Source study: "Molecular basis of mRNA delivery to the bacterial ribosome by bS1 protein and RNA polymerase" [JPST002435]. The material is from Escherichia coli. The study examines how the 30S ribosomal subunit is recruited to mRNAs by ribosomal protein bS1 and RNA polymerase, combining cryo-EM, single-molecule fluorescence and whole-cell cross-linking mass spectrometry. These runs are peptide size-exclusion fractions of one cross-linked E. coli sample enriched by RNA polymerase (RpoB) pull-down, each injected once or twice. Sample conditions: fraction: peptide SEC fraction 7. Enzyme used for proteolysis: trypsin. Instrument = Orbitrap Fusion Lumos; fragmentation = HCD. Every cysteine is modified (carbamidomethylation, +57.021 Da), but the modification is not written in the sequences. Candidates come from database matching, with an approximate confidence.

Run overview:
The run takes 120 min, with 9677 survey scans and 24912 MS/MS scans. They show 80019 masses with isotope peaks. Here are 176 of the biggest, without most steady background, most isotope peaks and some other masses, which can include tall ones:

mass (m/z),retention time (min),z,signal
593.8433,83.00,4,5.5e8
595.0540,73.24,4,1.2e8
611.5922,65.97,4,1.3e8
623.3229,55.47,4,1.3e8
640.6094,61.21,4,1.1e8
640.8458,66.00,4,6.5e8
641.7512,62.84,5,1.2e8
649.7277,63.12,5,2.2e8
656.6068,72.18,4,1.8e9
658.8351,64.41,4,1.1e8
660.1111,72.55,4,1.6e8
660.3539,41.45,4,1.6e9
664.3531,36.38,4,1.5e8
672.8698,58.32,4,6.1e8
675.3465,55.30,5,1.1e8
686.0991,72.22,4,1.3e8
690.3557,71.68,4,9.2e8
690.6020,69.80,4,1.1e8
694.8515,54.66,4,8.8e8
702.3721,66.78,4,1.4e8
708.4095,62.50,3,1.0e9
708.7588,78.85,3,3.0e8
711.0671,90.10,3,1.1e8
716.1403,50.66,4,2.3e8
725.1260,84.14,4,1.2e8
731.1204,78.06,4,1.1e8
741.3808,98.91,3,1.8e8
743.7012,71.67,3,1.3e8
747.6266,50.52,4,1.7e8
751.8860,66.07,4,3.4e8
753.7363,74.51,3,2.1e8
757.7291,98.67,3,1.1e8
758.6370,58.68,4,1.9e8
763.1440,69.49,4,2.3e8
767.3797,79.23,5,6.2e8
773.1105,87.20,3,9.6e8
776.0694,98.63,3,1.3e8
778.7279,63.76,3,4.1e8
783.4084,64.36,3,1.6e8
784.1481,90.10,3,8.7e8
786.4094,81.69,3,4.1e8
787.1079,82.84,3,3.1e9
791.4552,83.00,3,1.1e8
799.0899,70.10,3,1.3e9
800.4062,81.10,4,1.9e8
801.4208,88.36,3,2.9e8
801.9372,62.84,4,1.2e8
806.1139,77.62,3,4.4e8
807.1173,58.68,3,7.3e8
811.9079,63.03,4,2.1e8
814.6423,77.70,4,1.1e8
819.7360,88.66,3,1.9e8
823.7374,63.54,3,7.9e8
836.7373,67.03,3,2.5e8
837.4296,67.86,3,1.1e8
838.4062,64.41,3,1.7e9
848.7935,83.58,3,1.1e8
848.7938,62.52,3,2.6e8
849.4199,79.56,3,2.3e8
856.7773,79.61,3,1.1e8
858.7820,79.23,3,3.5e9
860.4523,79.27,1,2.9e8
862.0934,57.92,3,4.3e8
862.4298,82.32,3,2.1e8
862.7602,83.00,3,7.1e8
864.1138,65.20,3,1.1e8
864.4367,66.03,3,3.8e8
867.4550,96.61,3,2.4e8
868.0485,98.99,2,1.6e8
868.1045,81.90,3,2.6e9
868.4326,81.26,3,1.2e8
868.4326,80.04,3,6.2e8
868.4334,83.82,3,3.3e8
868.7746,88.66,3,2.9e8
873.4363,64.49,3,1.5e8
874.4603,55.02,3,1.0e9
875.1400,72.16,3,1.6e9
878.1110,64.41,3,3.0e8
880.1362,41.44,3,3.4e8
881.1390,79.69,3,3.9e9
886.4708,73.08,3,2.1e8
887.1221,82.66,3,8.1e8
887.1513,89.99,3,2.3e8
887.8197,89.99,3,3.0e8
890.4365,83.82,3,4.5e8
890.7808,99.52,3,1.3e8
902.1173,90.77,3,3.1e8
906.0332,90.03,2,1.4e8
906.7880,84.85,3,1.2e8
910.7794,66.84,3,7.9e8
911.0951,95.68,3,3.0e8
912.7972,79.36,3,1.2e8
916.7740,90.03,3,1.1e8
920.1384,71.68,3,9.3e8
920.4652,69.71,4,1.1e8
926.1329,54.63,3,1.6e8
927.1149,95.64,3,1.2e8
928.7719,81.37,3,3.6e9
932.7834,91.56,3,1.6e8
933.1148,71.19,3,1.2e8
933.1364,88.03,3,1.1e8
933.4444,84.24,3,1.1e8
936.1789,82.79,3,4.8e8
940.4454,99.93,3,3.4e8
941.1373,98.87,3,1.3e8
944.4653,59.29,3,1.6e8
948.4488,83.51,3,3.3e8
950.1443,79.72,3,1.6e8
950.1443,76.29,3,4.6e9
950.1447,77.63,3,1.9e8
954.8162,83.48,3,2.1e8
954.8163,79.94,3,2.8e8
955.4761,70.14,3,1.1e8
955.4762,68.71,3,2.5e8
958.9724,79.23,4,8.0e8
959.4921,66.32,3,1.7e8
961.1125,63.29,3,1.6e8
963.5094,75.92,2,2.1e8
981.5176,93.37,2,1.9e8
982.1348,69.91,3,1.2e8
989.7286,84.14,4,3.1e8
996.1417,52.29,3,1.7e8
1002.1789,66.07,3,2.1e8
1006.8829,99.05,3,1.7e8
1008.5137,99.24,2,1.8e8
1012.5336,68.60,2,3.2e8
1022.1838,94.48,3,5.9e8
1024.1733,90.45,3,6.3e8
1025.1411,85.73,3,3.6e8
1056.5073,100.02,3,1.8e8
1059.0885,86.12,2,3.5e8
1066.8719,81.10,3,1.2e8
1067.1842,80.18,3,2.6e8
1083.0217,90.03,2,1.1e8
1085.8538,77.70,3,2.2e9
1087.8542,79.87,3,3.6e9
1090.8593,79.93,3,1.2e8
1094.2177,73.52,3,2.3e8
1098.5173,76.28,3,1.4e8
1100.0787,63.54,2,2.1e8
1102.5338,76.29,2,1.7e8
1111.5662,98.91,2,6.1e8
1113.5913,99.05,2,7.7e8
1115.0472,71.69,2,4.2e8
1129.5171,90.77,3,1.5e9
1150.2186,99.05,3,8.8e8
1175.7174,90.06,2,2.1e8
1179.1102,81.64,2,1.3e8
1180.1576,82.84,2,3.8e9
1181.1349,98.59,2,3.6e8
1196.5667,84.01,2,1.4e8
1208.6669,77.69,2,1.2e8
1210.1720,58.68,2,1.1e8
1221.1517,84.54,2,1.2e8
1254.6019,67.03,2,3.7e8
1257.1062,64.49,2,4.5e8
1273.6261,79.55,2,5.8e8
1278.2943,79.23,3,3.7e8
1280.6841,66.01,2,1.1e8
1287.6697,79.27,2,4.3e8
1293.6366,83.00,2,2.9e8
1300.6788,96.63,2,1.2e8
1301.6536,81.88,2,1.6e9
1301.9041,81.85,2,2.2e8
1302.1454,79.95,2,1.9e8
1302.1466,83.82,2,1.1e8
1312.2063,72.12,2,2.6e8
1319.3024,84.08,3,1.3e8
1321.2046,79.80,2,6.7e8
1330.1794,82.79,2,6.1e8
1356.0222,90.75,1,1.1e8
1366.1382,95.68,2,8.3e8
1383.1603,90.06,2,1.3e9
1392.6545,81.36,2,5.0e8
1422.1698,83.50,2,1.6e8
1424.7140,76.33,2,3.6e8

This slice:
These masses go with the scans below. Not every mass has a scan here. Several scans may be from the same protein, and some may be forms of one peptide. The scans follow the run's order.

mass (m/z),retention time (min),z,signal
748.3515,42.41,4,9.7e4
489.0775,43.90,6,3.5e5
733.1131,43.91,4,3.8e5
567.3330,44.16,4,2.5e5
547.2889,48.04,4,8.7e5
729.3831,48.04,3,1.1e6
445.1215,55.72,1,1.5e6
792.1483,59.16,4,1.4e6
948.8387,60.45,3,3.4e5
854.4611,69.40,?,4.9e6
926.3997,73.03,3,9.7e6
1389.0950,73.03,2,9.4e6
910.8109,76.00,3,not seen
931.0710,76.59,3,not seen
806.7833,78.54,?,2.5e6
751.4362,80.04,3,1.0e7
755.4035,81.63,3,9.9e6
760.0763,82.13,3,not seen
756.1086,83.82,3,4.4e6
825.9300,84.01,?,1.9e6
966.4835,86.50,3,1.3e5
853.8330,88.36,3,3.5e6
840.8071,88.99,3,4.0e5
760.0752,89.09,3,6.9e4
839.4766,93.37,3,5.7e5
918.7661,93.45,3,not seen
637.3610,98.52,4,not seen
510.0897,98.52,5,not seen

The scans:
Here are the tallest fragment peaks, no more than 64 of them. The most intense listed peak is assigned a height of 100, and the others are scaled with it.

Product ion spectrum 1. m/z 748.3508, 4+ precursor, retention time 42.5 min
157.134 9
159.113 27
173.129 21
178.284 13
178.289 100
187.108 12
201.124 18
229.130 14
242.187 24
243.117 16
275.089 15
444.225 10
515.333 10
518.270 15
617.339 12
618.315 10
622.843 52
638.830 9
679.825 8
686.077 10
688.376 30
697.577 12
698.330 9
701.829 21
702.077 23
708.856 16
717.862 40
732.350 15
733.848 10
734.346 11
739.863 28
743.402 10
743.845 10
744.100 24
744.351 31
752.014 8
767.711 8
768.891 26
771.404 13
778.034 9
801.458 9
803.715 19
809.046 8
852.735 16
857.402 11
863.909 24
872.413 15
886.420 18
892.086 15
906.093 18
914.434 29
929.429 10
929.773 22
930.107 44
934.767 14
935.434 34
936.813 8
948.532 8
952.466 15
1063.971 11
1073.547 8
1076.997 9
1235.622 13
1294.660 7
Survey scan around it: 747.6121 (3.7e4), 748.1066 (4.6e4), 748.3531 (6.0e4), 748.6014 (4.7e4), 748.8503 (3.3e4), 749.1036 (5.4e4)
Interpretation: no peptide assigned

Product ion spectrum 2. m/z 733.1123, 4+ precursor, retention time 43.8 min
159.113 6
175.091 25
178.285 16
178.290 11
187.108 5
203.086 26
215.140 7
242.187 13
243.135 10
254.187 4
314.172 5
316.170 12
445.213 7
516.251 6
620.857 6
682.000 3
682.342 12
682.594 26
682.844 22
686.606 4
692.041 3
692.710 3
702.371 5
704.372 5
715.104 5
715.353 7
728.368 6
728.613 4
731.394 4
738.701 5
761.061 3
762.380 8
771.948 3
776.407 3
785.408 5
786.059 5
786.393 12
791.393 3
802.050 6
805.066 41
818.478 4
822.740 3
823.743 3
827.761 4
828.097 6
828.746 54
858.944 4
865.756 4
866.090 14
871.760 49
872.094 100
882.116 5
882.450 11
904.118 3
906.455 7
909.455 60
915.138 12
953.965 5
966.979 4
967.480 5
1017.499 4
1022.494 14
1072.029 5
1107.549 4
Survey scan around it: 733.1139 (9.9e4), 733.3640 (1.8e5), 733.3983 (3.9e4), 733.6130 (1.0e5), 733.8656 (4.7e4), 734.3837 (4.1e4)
Interpretation: AMIEAGAAAVHFEDQLASVKKCGHM[Oxidation]GGK
Posterior probability: 90%
Ions assigned:
175.091	a2+
187.108	y2-NH3+
203.086	b2+
314.172	int. IEA
316.170	b3+
445.213	b4+
516.251	b5+
682.594	y26++++
682.844	y26++++ isotope
715.353	b8+
728.613	precursor-H2O++++
786.393	b9+
872.094	y25+++

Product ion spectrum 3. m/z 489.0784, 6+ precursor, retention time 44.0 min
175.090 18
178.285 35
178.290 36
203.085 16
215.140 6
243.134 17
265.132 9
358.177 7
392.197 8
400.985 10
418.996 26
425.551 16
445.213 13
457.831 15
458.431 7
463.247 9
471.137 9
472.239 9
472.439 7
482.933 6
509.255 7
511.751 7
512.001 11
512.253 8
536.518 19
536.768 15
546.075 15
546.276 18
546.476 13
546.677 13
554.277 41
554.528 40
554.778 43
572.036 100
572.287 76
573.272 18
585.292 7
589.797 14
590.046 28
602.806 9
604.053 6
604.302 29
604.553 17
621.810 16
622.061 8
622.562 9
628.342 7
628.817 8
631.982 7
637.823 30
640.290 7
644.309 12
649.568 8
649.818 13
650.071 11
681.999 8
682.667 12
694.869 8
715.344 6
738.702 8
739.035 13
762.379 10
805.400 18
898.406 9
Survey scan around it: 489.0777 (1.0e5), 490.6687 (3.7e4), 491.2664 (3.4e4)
The same neutral mass as scan 2, at another charge and at about the same time. The peaks in common include that scan's b2+, b4+ and b8+.
Interpretation: AMIEAGAAAVHFEDQLASVKKCGHM[Oxidation]GGK
Posterior probability: 90%
Ions assigned:
175.090	a2+
203.085	b2+
445.213	b4+
511.751	b11++
512.253	b11++ isotope
573.272	b6+
585.292	b12++
602.806	y11++
644.309	b7+
649.818	b13++
694.869	y13++
715.344	b8+
739.035	y20+++
805.400	y23+++
898.406	b18-NH3++

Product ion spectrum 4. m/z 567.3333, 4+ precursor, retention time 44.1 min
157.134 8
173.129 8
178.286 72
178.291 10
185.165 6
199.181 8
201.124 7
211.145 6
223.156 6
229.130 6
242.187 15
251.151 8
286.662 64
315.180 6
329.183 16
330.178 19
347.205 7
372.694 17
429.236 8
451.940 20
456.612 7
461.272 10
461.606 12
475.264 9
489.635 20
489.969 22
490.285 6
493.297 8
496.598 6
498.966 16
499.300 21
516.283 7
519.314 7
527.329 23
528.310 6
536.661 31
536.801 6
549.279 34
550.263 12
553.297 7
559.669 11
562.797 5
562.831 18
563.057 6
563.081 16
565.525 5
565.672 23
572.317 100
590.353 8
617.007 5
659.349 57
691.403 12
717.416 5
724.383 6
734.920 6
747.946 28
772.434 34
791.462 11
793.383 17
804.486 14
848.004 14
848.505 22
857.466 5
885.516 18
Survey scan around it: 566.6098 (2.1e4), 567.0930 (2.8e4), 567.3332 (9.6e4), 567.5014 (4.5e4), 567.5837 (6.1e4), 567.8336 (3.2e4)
Interpretation: HLLQHDLSKPLVLLSPQATR
Posterior probability: 99%
Ions assigned:
173.129	int. LS-CO
201.124	int. LS
211.145	int. PL
223.156	a2+
229.130	y4-H2O++
251.151	b2+
286.662	y5++
315.180	b5++
330.178	y6++
347.205	y3+
372.694	b6++
429.236	b7++
461.272	b12+++
461.606	b12+++ isotope
475.264	y4+
498.966	b13+++
499.300	b13+++ isotope
536.661	b14+++
536.801	b9++
562.831	precursor-H2O++++
563.081	precursor-NH3++++
565.672	b15+++
572.317	y5+
659.349	y6+
691.403	b12++
747.946	b13++
772.434	y7+
804.486	b14++
848.004	b15++
848.505	b15++ isotope
857.466	b7+
885.516	y8+

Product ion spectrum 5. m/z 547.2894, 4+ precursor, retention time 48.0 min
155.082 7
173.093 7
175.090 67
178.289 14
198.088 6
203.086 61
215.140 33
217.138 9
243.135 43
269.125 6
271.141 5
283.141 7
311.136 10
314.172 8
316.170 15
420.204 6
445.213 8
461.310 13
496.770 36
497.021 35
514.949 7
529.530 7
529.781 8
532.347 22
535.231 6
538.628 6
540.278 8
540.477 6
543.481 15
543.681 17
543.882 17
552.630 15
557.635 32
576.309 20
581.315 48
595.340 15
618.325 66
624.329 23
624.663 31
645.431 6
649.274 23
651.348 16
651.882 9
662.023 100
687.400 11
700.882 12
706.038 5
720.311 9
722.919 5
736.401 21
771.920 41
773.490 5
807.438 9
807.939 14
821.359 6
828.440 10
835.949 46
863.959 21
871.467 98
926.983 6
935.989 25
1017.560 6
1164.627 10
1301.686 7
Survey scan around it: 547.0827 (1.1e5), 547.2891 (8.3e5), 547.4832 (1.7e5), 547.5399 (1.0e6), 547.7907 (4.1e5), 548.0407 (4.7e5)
Compared with scan 2, the neutral mass is about 743.29 Da lighter. Recurring here: that scan's b2+, b3+ and b4+. Shifted by that mass, divided by the ion's charge: scan 2's y25+++ to 624.329 (y18+++ here), y26++++ to 496.770 (y19++++ here).
Interpretation: AMIEAGAAAVHFEDQLASVKK
Posterior probability: 99%
Ions assigned:
175.090	a2+
203.086	b2+
215.140	int. IE-CO
243.135	int. IE
271.141	int. AGAA
314.172	int. IEA
316.170	b3+
445.213	b4+
461.310	y4+
496.770	y19++++
497.021	y19++++ isotope
514.949	y14+++
529.530	y20++++
529.781	y20++++ isotope
532.347	y5+
538.628	y15+++
557.635	y16+++
581.315	y17+++
624.329	y18+++
624.663	y18+++ isotope
645.431	y6+
651.348	y11++
662.023	y19+++
700.882	y12++
736.401	y13++
771.920	y14++
773.490	y7+
807.438	y15++
807.939	y15++ isotope
835.949	y16++
871.467	y17++
926.983	y18-H2O++
935.989	y18++
1017.560	y9+
1164.627	y10+
1301.686	y11+
Probably co-isolated: NVKPVHQMLHSVGLDALATANDMNR, 5+, precursor 547.08. Ions: y3+ 420.204, y4+ 535.231, y5+ 649.274, y6+ 720.311, y7+ 821.359

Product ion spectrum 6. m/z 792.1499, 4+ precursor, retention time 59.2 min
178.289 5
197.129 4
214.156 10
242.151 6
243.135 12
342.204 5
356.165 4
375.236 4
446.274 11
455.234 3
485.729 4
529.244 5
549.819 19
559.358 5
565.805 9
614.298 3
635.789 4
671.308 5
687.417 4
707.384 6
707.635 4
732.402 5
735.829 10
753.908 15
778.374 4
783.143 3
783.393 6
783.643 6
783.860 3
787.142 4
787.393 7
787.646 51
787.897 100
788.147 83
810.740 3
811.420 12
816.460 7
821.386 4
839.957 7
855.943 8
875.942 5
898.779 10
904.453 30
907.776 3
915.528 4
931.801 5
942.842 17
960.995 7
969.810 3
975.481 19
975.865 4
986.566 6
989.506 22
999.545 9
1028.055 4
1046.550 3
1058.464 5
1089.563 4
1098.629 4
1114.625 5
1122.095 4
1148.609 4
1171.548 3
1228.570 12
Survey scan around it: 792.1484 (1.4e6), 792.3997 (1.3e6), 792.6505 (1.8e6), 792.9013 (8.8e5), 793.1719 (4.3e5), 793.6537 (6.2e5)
Interpretation: QIMVYTHDSIGLGEDGPTHQAVEQLASLR
Posterior probability: 99%
Ions assigned:
214.156	a2+
242.151	b2+
356.165	b3-NH3+
375.236	y3+
446.274	y4+
455.234	b4-NH3+
485.729	b8-H2O++
529.244	b9-H2O++
559.358	y5+
614.298	b11-H2O++
687.417	y6+
753.908	y14++
787.646	precursor-H2O++++
787.897	precursor-NH3++++
788.147	precursor-NH3++++ isotope
810.740	y23+++
811.420	y15++
816.460	y7+
821.386	b15-H2O++
875.942	y16++
898.779	y25+++
904.453	y17++
915.528	y8+
931.801	y26+++
960.995	y18++
975.481	y27+++
986.566	y9+
989.506	y19++
1058.464	b9-NH3+
1089.563	y21++
1114.625	y10+
1171.548	b10-NH3+
1228.570	b11-NH3+

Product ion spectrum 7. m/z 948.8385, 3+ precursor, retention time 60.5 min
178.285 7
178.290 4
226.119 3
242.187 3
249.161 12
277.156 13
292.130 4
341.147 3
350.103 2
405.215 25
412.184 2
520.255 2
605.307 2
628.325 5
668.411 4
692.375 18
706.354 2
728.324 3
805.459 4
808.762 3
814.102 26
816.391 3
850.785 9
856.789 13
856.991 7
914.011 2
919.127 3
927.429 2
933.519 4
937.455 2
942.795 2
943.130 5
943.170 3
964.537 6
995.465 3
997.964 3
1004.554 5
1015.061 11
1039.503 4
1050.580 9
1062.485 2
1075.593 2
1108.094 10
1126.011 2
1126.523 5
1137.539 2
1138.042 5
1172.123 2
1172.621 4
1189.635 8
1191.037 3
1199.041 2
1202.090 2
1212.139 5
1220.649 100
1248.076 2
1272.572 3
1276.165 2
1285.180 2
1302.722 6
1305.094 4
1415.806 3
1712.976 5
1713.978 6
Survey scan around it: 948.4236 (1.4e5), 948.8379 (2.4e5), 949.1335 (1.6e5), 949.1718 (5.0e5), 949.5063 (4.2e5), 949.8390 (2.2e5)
Interpretation: LYQPQDATTNPSLILNAAQIPEYRK
Posterior probability: 99%
Ions assigned:
226.119	int. QP
249.161	a2+
277.156	b2+
292.130	int. YQ
341.147	int. PQD
405.215	b3+
412.184	int. PQDA
692.375	y5+
728.324	b6-NH3+
805.459	y6+
814.102	y22+++
816.391	b7+
856.789	y23+++
856.991	y15++
914.011	y16++
933.519	y7+
943.170	precursor-NH3+++
964.537	y17++
1004.554	y8+
1015.061	y18++
1050.580	y19++
1075.593	y9+
1108.094	y20++
1172.123	y21++
1172.621	y21++ isotope
1189.635	y10+
1212.139	y22-NH3++
1220.649	y22++
1276.165	y23-NH3++
1302.722	y11+
1415.806	y12+
1712.976	y15+
1713.978	y15+ isotope

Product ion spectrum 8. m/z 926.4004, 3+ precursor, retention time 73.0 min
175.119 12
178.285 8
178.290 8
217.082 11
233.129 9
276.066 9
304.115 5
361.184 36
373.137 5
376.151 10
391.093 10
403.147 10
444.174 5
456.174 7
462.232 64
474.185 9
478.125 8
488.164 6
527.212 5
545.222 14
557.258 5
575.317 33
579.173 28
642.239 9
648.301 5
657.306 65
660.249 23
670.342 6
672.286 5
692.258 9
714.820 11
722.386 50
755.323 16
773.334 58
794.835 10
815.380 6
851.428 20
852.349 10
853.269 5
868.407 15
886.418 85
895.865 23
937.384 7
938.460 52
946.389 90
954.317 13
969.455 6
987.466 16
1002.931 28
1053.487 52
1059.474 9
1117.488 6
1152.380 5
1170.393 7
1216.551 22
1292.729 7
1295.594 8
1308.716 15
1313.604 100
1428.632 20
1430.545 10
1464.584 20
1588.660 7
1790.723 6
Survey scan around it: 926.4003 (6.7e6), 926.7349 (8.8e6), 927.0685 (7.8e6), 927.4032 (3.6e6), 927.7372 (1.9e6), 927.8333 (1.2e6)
Interpretation: TDADAADLITSDCDPYDSEFITGER
Posterior probability: 99%
Ions assigned:
175.119	y1+
217.082	b2+
276.066	int. DC
304.115	int. TSD
361.184	y3+
373.137	int. DADA
376.151	int. DPY
391.093	int. DCD
403.147	b4+
456.174	b5-H2O+
462.232	y4+
474.185	b5+
478.125	int. SDCD
527.212	b6-H2O+
545.222	b6+
575.317	y5+
642.239	b7-H2O+
648.301	y11-H2O++
657.306	y11++
660.249	b7+
714.820	y12++
722.386	y6+
755.323	b8-H2O+
773.334	b8+
794.835	y13++
851.428	y7+
852.349	y14++
868.407	b9-H2O+
886.418	b9+
895.865	y15++
937.384	y16-H2O++
938.460	y8+
946.389	y16++
969.455	b10-H2O+
987.466	b10+
1002.931	y17++
1053.487	y9+
1059.474	y18++
1216.551	y10+
1295.594	y11-H2O+
1313.604	y11+
1428.632	y12+
1464.584	b14+
1588.660	y13+
1790.723	y15+

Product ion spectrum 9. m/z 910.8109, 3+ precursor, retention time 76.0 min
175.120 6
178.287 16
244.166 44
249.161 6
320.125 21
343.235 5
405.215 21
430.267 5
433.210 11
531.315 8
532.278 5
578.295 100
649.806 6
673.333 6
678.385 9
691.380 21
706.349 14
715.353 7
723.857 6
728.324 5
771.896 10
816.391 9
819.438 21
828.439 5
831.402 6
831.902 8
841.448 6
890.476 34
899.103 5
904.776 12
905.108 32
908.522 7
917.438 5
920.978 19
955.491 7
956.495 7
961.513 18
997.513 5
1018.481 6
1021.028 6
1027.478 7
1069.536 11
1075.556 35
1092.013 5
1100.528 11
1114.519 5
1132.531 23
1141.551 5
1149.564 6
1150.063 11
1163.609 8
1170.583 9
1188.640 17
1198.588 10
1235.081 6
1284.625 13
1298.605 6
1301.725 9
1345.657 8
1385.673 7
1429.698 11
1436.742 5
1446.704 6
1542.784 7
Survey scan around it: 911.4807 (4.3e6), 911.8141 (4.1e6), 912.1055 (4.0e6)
Compared with scan 7, the neutral mass is about 114.08 Da lighter. Recurring here: that scan's b3+ and b7+. Moved by the same mass: scan 7's y5+ to 578.295 (y4+ here), y6+ to 691.380 (y5+ here), y7+ to 819.438 (y6+ here), y8+ to 890.476 (y7+ here), y9+ to 961.513 (y8+ here).
Interpretation: LYQPQDATTNPSLILNAAQIPE[Methyl]YR
Posterior probability: 85%
Also possible: none of these (confidence 15%)
Ions assigned:
175.120	y1+
249.161	a2+
405.215	b3+
578.295	y4+
691.380	y5+
728.324	b6-NH3+
816.391	b7+
819.438	y6+
890.476	y7+
917.438	b8+
961.513	y8+
1018.481	b9+
1075.556	y9+
1114.519	b10-H2O+
1132.531	b10+
1163.609	y21++
1188.640	y10+
1298.605	b12-H2O+
1301.725	y11+
1429.698	b13+
1542.784	b14+

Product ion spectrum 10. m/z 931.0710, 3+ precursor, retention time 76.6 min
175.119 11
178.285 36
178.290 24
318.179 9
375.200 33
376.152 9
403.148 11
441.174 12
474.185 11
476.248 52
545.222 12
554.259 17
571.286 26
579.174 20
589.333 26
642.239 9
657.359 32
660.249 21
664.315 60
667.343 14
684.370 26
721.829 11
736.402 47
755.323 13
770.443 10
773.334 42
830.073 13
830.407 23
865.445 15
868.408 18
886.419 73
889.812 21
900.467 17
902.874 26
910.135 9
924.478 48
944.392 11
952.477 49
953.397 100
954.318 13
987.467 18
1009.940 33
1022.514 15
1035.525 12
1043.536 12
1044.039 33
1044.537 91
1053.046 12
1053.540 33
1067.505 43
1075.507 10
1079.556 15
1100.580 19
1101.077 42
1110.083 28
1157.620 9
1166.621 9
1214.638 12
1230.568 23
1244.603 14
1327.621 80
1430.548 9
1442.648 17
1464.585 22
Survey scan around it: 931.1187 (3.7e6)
Relative to scan 8, the neutral mass is about 14.01 Da heavier. Recurring here: scan 8's b5+, b6+, b7+, b8+, b9+, b10+, b14+ and y1+. Moved by the same mass: scan 8's y3+ to 375.200, y4+ to 476.248, y5+ to 589.333, y6+ to 736.402, y7+ to 865.445.
Interpretation: TDADAADLITSDCDPYDSEFITGE[Methyl]R
Posterior probability: 90%
Ions assigned:
175.119	y1+
318.179	y2+
375.200	y3+
376.152	int. DPY
403.148	b4+
474.185	b5+
476.248	y4+
545.222	b6+
589.333	y5+
642.239	b7-H2O+
660.249	b7+
664.315	y11++
721.829	y12++
736.402	y6+
755.323	b8-H2O+
773.334	b8+
865.445	y7+
868.408	b9-H2O+
886.419	b9+
902.874	y15++
944.392	y16-H2O++
952.477	y8+
953.397	y16++
987.467	b10+
1009.940	y17++
1067.505	y9+
1230.568	y10+
1327.621	y11+
1442.648	y12+
1464.585	b14+

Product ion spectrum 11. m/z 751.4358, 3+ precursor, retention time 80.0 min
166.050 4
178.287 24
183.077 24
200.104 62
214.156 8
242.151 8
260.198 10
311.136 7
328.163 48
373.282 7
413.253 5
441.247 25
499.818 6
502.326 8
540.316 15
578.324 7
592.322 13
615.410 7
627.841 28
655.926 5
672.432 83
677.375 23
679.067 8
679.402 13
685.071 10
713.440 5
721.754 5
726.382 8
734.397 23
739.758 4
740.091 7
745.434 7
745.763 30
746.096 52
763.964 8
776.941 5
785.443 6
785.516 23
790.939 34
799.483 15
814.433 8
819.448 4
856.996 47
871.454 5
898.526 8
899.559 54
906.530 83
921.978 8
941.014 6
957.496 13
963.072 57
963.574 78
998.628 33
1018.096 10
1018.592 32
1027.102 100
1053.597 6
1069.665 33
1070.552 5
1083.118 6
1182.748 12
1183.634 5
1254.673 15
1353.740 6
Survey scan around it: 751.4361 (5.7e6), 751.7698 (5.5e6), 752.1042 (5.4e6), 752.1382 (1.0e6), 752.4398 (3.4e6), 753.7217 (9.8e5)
Interpretation: AQQIVDATDKLAVNIGLEILK
Posterior probability: 99%
Ions assigned:
183.077	b2-NH3+
200.104	b2+
214.156	int. QI-CO
242.151	int. QI
260.198	y2+
311.136	b3-NH3+
328.163	b3+
373.282	y3+
413.253	a4+
441.247	b4+
499.818	y9++
502.326	y4+
540.316	b5+
592.322	b11++
615.410	y5+
627.841	b12++
655.926	y12++
672.432	y6+
677.375	b13++
685.071	y19+++
713.440	y13++
726.382	b7+
734.397	b14++
745.434	precursor-H2O+++
745.763	precursor-NH3+++
746.096	precursor-NH3+++ isotope
763.964	y14++
785.516	y7+
790.939	b15++
799.483	y15++
819.448	b16++
856.996	y16++
899.559	y8+
906.530	y17++
963.072	y18++
963.574	y18++ isotope
998.628	y9+
1018.096	y19-H2O++
1018.592	y19-NH3++
1027.102	y19++
1053.597	b20++
1069.665	y10+
1070.552	b10+
1182.748	y11+
1183.634	b11+
1254.673	b12+
1353.740	b13+

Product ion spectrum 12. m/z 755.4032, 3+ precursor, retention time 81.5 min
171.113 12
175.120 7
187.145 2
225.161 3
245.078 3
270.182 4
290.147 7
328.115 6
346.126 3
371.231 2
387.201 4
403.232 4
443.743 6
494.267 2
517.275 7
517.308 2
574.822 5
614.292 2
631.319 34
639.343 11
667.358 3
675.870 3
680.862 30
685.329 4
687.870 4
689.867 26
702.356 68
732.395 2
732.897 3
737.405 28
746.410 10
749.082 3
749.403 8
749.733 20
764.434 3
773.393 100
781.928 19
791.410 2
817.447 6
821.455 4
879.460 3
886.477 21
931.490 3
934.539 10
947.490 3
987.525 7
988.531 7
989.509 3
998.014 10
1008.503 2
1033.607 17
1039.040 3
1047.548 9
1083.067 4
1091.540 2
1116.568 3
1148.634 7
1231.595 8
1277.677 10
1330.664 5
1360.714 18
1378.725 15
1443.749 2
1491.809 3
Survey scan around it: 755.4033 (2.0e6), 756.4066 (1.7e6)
Interpretation: VAVTELAHIVDETLAANNLDR
Posterior probability: 99%
Ions assigned:
171.113	b2+
175.120	y1+
245.078	int. DE
270.182	b3+
290.147	y2+
328.115	int. DET-H2O
346.126	int. DET
371.231	b4+
387.201	y7++
403.232	y3+
443.743	y8++
494.267	y9++
517.275	y4+
517.308	b10++
574.822	b11++
614.292	y5-NH3+
631.319	y5+
639.343	b12++
680.862	b13-H2O++
685.329	y6-NH3+
689.867	b13++
702.356	y6+
737.405	b14-H2O++
746.410	b14++
749.403	precursor-H2O+++
749.733	precursor-NH3+++
773.393	y7+
781.928	b15++
817.447	b16++
821.455	b8+
886.477	y8+
931.490	b18++
934.539	b9+
947.490	y17++
987.525	y9+
988.531	y9+ isotope
989.509	y18-NH3++
998.014	y18++
1033.607	b10+
1039.040	y19-NH3++
1047.548	y19++
1083.067	y20++
1116.568	y10+
1148.634	b11+
1231.595	y11+
1277.677	b12+
1330.664	y12+
1360.714	b13-H2O+
1378.725	b13+
1443.749	y13+
1491.809	b14+

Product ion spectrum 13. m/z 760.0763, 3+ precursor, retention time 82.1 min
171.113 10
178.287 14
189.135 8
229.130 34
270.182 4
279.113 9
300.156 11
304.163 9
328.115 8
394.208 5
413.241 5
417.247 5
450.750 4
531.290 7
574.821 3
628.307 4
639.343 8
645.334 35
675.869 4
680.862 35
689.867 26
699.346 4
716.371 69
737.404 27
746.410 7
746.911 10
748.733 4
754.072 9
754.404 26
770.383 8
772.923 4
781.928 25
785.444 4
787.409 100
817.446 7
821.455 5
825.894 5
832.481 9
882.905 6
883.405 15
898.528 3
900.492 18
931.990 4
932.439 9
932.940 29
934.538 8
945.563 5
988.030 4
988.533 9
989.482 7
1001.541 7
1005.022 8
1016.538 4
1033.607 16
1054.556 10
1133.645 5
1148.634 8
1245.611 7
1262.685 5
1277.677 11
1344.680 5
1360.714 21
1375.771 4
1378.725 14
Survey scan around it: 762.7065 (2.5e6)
Against scan 12, the neutral mass is about 14.02 Da heavier. Shared peaks include that scan's b11++, b12+, b12++, b13+, b13++, b14++, b15++ and b16++. Shifted by that mass: that scan's y1+ to 189.135, y2+ to 304.163, y3+ to 417.247, y4+ to 531.290, y5+ to 645.334.
Interpretation: VAVTELAHIVDETLAANNLDR[Methyl]
Posterior probability: 65%
Also possible: VAVTELAHIVDETLAANNLD[Methyl]R (confidence 25%)
Too few site-determining ions to place the modification firmly.
Ions assigned (best match):
171.113	b2+
189.135	y1+
270.182	b3+
304.163	y2+
394.208	y7++
417.247	y3+
450.750	y8++
531.290	y4+
574.821	b11++
628.307	y5-NH3+
639.343	b12++
645.334	y5+
680.862	b13-H2O++
689.867	b13++
699.346	y6-NH3+
716.371	y6+
737.404	b14-H2O++
746.410	b14++
746.911	b14++ isotope
754.072	precursor-H2O+++
754.404	precursor-NH3+++
770.383	y7-NH3+
772.923	b15-H2O++
781.928	b15++
787.409	y7+
817.446	b16++
821.455	b8+
900.492	y8+
934.538	b9+
988.030	b19++
988.533	b19++ isotope
1001.541	y9+
1005.022	y18++
1033.607	b10+
1054.556	y19++
1148.634	b11+
1245.611	y11+
1277.677	b12+
1344.680	y12+
1360.714	b13-H2O+
1378.725	b13+

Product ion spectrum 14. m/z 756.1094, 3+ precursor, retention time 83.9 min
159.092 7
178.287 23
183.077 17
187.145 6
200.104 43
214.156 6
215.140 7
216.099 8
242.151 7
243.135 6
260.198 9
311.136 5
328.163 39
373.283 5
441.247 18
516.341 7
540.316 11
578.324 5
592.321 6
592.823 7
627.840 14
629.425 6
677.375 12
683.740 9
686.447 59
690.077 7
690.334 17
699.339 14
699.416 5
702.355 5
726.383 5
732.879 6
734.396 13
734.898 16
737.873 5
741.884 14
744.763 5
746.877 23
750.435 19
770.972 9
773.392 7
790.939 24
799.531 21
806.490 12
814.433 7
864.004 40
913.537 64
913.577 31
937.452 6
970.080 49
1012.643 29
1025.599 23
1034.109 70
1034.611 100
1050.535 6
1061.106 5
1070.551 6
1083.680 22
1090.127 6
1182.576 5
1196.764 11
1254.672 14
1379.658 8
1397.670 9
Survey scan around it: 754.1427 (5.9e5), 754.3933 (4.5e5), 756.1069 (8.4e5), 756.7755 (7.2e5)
Compared with scan 11, this peptide measures about 14.02 Da heavier. Recurring here: that scan's b11++, b12+, b12++, b13++, b14++, b15++, y2+ and y3+. Shifted by that mass: that scan's y4+ to 516.341, y5+ to 629.425, y6+ to 686.447, y7+ to 799.531, y8+ to 913.577.
Interpretation: AQQIVDATDKLAVNIGLE[Methyl]ILK
Posterior probability: 90%
Ions assigned:
183.077	b2-NH3+
187.145	y3++
200.104	b2+
214.156	int. QI-CO
242.151	int. QI
260.198	y2+
311.136	b3-NH3+
328.163	b3+
373.283	y3+
441.247	b4+
516.341	y4+
540.316	b5+
592.321	b11++
592.823	b11++ isotope
627.840	b12++
629.425	y5+
677.375	b13++
686.447	y6+
726.383	b7+
734.396	b14++
734.898	b14++ isotope
750.435	precursor-NH3+++
770.972	y14++
790.939	b15++
799.531	y7+
806.490	y15++
864.004	y16++
913.537	y17++
913.577	y8+
970.080	y18++
1012.643	y9+
1025.599	y19-NH3++
1034.109	y19++
1034.611	y19++ isotope
1070.551	b10+
1083.680	y10+
1196.764	y11+
1254.672	b12+

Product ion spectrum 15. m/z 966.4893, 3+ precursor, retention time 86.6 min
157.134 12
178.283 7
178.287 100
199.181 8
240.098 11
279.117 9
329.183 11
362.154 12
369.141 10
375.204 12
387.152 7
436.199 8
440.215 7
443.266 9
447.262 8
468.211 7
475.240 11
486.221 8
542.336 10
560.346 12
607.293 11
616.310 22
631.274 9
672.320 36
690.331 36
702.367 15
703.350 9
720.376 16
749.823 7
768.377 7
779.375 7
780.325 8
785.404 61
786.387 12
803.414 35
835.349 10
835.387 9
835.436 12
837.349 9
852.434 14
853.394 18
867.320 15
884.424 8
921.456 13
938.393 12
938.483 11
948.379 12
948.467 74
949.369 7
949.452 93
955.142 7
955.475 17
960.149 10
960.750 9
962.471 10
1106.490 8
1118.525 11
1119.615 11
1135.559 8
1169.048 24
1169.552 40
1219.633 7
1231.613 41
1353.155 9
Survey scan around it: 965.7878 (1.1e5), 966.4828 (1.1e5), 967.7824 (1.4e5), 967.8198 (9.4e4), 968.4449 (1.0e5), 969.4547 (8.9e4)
Interpretation: LFSIVPDYDLNIM[Oxidation]QPGQGLTEITCR selected as M+1
Posterior probability: 55%
Also possible: none of these (confidence 45%)
Ions assigned:
436.199	y3+
443.266	b4-H2O+
475.240	y8++
542.336	b5-H2O+
560.346	b5+
616.310	y11++
779.375	y6+
960.149	precursor-H2O+++
1169.048	y20++
1169.552	y20++ isotope
1231.613	y11+

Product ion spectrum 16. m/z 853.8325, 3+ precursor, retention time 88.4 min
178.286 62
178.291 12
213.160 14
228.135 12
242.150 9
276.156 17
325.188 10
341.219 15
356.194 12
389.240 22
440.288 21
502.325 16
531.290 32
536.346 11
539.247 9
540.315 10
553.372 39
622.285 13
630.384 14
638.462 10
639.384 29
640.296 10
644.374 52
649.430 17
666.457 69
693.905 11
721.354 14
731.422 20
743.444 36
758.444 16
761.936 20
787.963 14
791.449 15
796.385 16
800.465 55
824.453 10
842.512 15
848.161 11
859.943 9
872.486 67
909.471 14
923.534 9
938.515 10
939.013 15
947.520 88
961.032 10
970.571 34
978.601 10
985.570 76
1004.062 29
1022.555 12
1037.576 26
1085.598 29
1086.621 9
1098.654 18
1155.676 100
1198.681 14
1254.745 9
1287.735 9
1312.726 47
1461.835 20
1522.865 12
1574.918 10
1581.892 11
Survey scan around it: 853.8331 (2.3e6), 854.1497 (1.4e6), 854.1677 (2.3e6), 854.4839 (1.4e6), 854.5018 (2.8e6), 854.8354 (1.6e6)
Interpretation: VLINLLPNTPETVGIINQQLLEK
Posterior probability: 99%
Ions assigned:
213.160	b2+
228.135	int. IN
242.150	int. QL
276.156	y2+
325.188	int. LPN
341.219	int. LIN
356.194	int. INQ
389.240	y3+
440.288	b4+
502.325	y4+
536.346	b5-NH3+
539.247	int. PNTPE
553.372	b5+
630.384	y5+
638.462	a6+
640.296	int. PNTPET
649.430	b6-NH3+
666.457	b6+
758.444	y6+
791.449	y14++
848.161	precursor-NH3+++
872.486	y7+
938.515	y17-H2O++
939.013	y17-NH3++
947.520	y17++
978.601	b9+
985.570	y8+
1004.062	y18++
1098.654	y9+
1155.676	y10+
1254.745	y11+
1287.735	b12-H2O+
1461.835	b14+
1574.918	b15+
1581.892	y14+

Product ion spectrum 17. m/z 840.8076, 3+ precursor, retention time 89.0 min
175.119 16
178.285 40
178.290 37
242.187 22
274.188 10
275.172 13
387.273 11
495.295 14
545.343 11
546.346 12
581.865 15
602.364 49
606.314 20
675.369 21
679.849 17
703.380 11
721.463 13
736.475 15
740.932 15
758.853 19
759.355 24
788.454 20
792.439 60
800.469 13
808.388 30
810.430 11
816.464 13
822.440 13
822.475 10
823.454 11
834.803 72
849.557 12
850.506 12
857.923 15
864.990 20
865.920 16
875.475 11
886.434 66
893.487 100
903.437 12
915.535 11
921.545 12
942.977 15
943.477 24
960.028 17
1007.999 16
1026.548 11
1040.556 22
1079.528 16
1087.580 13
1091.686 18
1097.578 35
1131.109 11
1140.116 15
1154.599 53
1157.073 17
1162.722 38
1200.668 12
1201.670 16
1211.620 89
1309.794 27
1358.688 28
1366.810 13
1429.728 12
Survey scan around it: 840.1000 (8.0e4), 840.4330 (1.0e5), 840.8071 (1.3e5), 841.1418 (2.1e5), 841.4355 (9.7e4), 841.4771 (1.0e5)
Interpretation: IKPGQLVLLEAFGGGFTW[Trp->Kynurenin]GSALVR
Posterior probability: 90%
Ions assigned:
175.119	y1+
242.187	b2+
274.188	y2+
387.273	y3+
495.295	int. PGQLV
545.343	y5+
546.346	b10++
581.865	b11++
602.364	y6+
606.314	y12++
679.849	y13++
736.475	b7+
740.932	b15++
792.439	y7+
834.803	precursor-H2O+++
849.557	b8+
864.990	b17++
875.475	y8-H2O+
893.487	y8+
960.028	b18++
1040.556	y9+
1091.686	b10+
1097.578	y10+
1131.109	y22-H2O++
1140.116	y22++
1154.599	y11+
1162.722	b11+
1211.620	y12+
1309.794	b12+
1358.688	y13+
1366.810	b13+
1429.728	y14+

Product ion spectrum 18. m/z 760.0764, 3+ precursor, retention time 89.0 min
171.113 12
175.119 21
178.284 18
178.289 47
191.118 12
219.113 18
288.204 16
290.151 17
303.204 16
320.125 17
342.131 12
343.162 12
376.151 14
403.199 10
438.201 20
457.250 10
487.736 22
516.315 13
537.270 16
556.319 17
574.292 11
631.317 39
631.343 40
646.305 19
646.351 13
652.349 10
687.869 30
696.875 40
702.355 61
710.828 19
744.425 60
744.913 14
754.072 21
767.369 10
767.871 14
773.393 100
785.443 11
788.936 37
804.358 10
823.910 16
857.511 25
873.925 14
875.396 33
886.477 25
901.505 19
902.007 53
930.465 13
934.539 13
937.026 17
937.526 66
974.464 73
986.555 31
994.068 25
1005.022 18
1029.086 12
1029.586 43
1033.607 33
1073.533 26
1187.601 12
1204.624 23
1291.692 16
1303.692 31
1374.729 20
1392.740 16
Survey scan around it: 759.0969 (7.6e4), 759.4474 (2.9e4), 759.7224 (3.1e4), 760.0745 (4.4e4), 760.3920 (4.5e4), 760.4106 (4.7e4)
Interpretation: no peptide assigned

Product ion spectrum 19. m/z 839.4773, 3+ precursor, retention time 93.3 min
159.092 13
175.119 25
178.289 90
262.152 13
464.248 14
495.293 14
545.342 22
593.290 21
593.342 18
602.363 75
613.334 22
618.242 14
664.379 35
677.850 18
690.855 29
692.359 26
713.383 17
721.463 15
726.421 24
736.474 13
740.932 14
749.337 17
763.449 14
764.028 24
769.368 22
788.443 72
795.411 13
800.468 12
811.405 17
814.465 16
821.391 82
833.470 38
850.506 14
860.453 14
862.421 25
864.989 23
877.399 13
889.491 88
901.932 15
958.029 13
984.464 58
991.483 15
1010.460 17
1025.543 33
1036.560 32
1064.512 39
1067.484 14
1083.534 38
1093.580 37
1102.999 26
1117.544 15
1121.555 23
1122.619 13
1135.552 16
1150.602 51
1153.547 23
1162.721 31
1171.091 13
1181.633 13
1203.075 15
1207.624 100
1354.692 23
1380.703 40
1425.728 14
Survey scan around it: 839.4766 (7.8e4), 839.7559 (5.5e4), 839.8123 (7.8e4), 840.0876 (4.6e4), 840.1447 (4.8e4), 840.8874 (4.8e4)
Relative to scan 17, the neutral mass is about 3.99 Da lighter. The peaks in common include that scan's b7+, b11+, b15++, b17++, y1+, y5+ and y6+. Shifted by that mass, divided by the ion's charge: that scan's b18++ to 958.029, y7+ to 788.443, y8+ to 889.491, y9+ to 1036.560, y10+ to 1093.580.
Interpretation: IKPGQLVLLEAFGGGFTWGSALVR
Posterior probability: 99%
Ions assigned:
159.092	imm(W)
175.119	y1+
495.293	int. PGQLV
545.342	y5+
602.363	y6+
677.850	y13++
736.474	b7+
740.932	b15++
788.443	y7+
814.465	b16++
833.470	precursor-H2O+++
864.989	b17++
889.491	y8+
958.029	b18++
1036.560	y9+
1093.580	y10+
1150.602	y11+
1162.721	b11+
1207.624	y12+
1354.692	y13+
1425.728	y14+
Probably co-isolated: EYDLDLITTAPTVVYEVETTSR, 3+, precursor 839.09. Ions: y2+ 262.152, y4+ 464.248, y5+ 593.290, y6+ 692.359, b6+ 749.337, b7+ 862.421, y8+ 984.464, b9+ 1064.512, y9+ 1083.534, b10+ 1135.552, y12+ 1380.703

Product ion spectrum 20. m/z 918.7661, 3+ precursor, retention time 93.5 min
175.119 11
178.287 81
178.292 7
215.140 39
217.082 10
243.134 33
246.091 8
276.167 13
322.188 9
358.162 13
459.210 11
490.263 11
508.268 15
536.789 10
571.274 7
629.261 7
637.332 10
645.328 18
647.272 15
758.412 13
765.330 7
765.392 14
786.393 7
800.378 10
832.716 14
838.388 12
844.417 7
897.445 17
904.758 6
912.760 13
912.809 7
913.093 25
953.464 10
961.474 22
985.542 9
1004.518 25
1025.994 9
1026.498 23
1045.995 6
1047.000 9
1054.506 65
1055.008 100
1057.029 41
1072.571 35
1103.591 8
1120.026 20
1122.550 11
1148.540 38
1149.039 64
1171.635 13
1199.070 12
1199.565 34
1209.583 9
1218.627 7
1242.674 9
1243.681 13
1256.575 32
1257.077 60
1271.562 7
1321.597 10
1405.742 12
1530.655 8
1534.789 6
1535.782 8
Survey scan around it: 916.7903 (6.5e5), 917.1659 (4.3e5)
Interpretation: LEDTGMGEQMQEYAVSQVLHWFR
Posterior probability: 99%
Ions assigned:
175.119	y1+
215.140	a2+
217.082	int. DT
243.134	b2+
246.091	int. GMG
322.188	y2+
358.162	b3+
459.210	b4+
508.268	y3+
536.789	y8++
629.261	b6-H2O+
645.328	y4+
647.272	b6+
758.412	y5+
897.445	y14++
912.760	precursor-H2O+++
913.093	precursor-NH3+++
961.474	y15++
985.542	y7+
1025.994	y16++
1045.995	y17-NH3++
1054.506	y17++
1055.008	y17++ isotope
1072.571	y8+
1120.026	y18++
1148.540	y19++
1149.039	y19++ isotope
1171.635	y9+
1199.070	y20++
1242.674	y10+
1243.681	y10+ isotope
1256.575	y21++
1257.077	y21++ isotope
1405.742	y11+
1534.789	y12+
1535.782	y12+ isotope

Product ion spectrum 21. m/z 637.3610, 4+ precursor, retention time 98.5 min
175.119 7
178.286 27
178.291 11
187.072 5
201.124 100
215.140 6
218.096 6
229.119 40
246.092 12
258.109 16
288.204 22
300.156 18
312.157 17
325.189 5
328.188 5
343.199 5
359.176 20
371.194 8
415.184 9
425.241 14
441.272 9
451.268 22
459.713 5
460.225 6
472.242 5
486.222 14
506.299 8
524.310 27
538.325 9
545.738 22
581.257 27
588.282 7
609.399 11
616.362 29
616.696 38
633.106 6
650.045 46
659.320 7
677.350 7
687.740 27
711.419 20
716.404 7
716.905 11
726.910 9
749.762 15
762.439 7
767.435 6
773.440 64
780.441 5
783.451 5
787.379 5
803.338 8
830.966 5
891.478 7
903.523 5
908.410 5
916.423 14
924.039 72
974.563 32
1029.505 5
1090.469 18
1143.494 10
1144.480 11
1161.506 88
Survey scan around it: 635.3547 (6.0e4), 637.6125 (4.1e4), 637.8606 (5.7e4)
Interpretation: DIADAITPALLHEVIAILHHDLR
Posterior probability: 99%
Ions assigned:
175.119	y1+
187.072	int. AD
201.124	a2+
215.140	int. IT
229.119	b2+
258.109	int. ADA
288.204	y2+
300.156	b3+
371.194	int. IADA
415.184	b4+
486.222	b5+
616.362	y16+++
616.696	y16+++ isotope
633.106	precursor-NH3++++
650.045	y17+++
677.350	y5+
687.740	y18+++
711.419	y19+++
726.910	y12++
749.762	y20+++
773.440	y21+++
783.451	y13++
903.523	y7+
924.039	y16++
974.563	y8+

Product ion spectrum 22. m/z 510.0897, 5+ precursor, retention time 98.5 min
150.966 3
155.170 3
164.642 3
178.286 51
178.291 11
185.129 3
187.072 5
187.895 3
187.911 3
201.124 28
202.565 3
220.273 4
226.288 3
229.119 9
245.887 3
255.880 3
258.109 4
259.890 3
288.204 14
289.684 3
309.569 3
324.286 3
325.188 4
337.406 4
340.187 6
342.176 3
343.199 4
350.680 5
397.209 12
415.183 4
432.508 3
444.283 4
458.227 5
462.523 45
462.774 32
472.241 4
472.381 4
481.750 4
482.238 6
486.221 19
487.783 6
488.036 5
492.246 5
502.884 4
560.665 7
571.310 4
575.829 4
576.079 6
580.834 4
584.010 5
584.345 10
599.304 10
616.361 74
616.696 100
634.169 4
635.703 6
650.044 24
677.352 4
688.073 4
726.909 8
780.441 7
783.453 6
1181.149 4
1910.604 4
Same neutral mass as scan 21, in a different charge state and at about the same time. Recurring here: scan 21's b4+, b5+, y2+, y5+, y12++, y13++, y16+++ and y17+++.
Interpretation: DIADAITPALLHEVIAILHHDLR
Posterior probability: 99%
Ions assigned:
201.124	a2+
229.119	b2+
258.109	int. ADA
288.204	y2+
415.183	b4+
458.227	a5+
486.221	b5+
487.783	y8++
571.310	a6+
584.010	y15+++
599.304	b6+
616.361	y16+++
616.696	y16+++ isotope
650.044	y17+++
677.352	y5+
726.909	y12++
783.453	y13++

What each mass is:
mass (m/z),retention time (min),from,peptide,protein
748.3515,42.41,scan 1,no label,-
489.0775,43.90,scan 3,AMIEAGAAAVHFEDQLASVKKCGHM[Oxidation]GGK,aceA
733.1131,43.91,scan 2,AMIEAGAAAVHFEDQLASVKKCGHM[Oxidation]GGK,aceA
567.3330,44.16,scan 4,HLLQHDLSKPLVLLSPQATR,glnD
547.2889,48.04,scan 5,AMIEAGAAAVHFEDQLASVKK,aceA
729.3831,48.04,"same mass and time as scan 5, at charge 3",AMIEAGAAAVHFEDQLASVKK,aceA
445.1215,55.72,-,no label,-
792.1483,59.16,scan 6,QIMVYTHDSIGLGEDGPTHQAVEQLASLR,tktB
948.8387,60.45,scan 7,LYQPQDATTNPSLILNAAQIPEYRK,talB
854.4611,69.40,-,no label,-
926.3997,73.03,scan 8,TDADAADLITSDCDPYDSEFITGER,aceA
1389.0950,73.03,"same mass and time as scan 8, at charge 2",TDADAADLITSDCDPYDSEFITGER,aceA
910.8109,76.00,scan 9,LYQPQDATTNPSLILNAAQIPE[Methyl]YR,talB
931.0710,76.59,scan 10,TDADAADLITSDCDPYDSEFITGE[Methyl]R,aceA
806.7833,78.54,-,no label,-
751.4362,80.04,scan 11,AQQIVDATDKLAVNIGLEILK,talB
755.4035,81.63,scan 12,VAVTELAHIVDETLAANNLDR,fabH
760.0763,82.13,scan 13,VAVTELAHIVDETLAANNLDR[Methyl] (site uncertain),fabH
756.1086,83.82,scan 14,AQQIVDATDKLAVNIGLE[Methyl]ILK,talB
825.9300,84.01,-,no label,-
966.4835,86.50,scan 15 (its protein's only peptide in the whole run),LFSIVPDYDLNIM[Oxidation]QPGQGLTEITCR selected as M+1 (uncertain),"wecB, if the peptide is right (rests on one peptide)"
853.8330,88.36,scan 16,VLINLLPNTPETVGIINQQLLEK,ghrA
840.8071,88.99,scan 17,IKPGQLVLLEAFGGGFTW[Trp->Kynurenin]GSALVR,fabH
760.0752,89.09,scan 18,no label,-
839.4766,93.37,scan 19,IKPGQLVLLEAFGGGFTWGSALVR,fabH
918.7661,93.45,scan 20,LEDTGMGEQMQEYAVSQVLHWFR,ghrA
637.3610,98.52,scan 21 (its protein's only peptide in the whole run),DIADAITPALLHEVIAILHHDLR,pdxA (rests on one peptide)
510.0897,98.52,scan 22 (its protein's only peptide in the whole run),DIADAITPALLHEVIAILHHDLR,pdxA (rests on one peptide)

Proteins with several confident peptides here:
- Scans 2, 3, 5, 8 and 10: 3 peptides of Isocitrate lyase (aceA, P0A9G6). These scans cover residues 174-201 and 233-257 of its 434 residues.
- Scans 7, 9, 11 and 14: 3 peptides of Transaldolase B (talB, P0A871). These scans cover residues 26-50 and 67-87 of its 317 residues.
- Scans 12, 13, 17 and 19: 2 peptides of Beta-ketoacyl-[acyl-carrier-protein] synthase III (fabH, P0A6R2). These scans cover residues 215-235 and 293-316 of its 317 residues.
- Scans 16 and 20: 2 peptides of Glyoxylate/hydroxypyruvate reductase A (ghrA, Q8X9K1). These scans cover residues 90-112 and 193-215 of its 312 residues.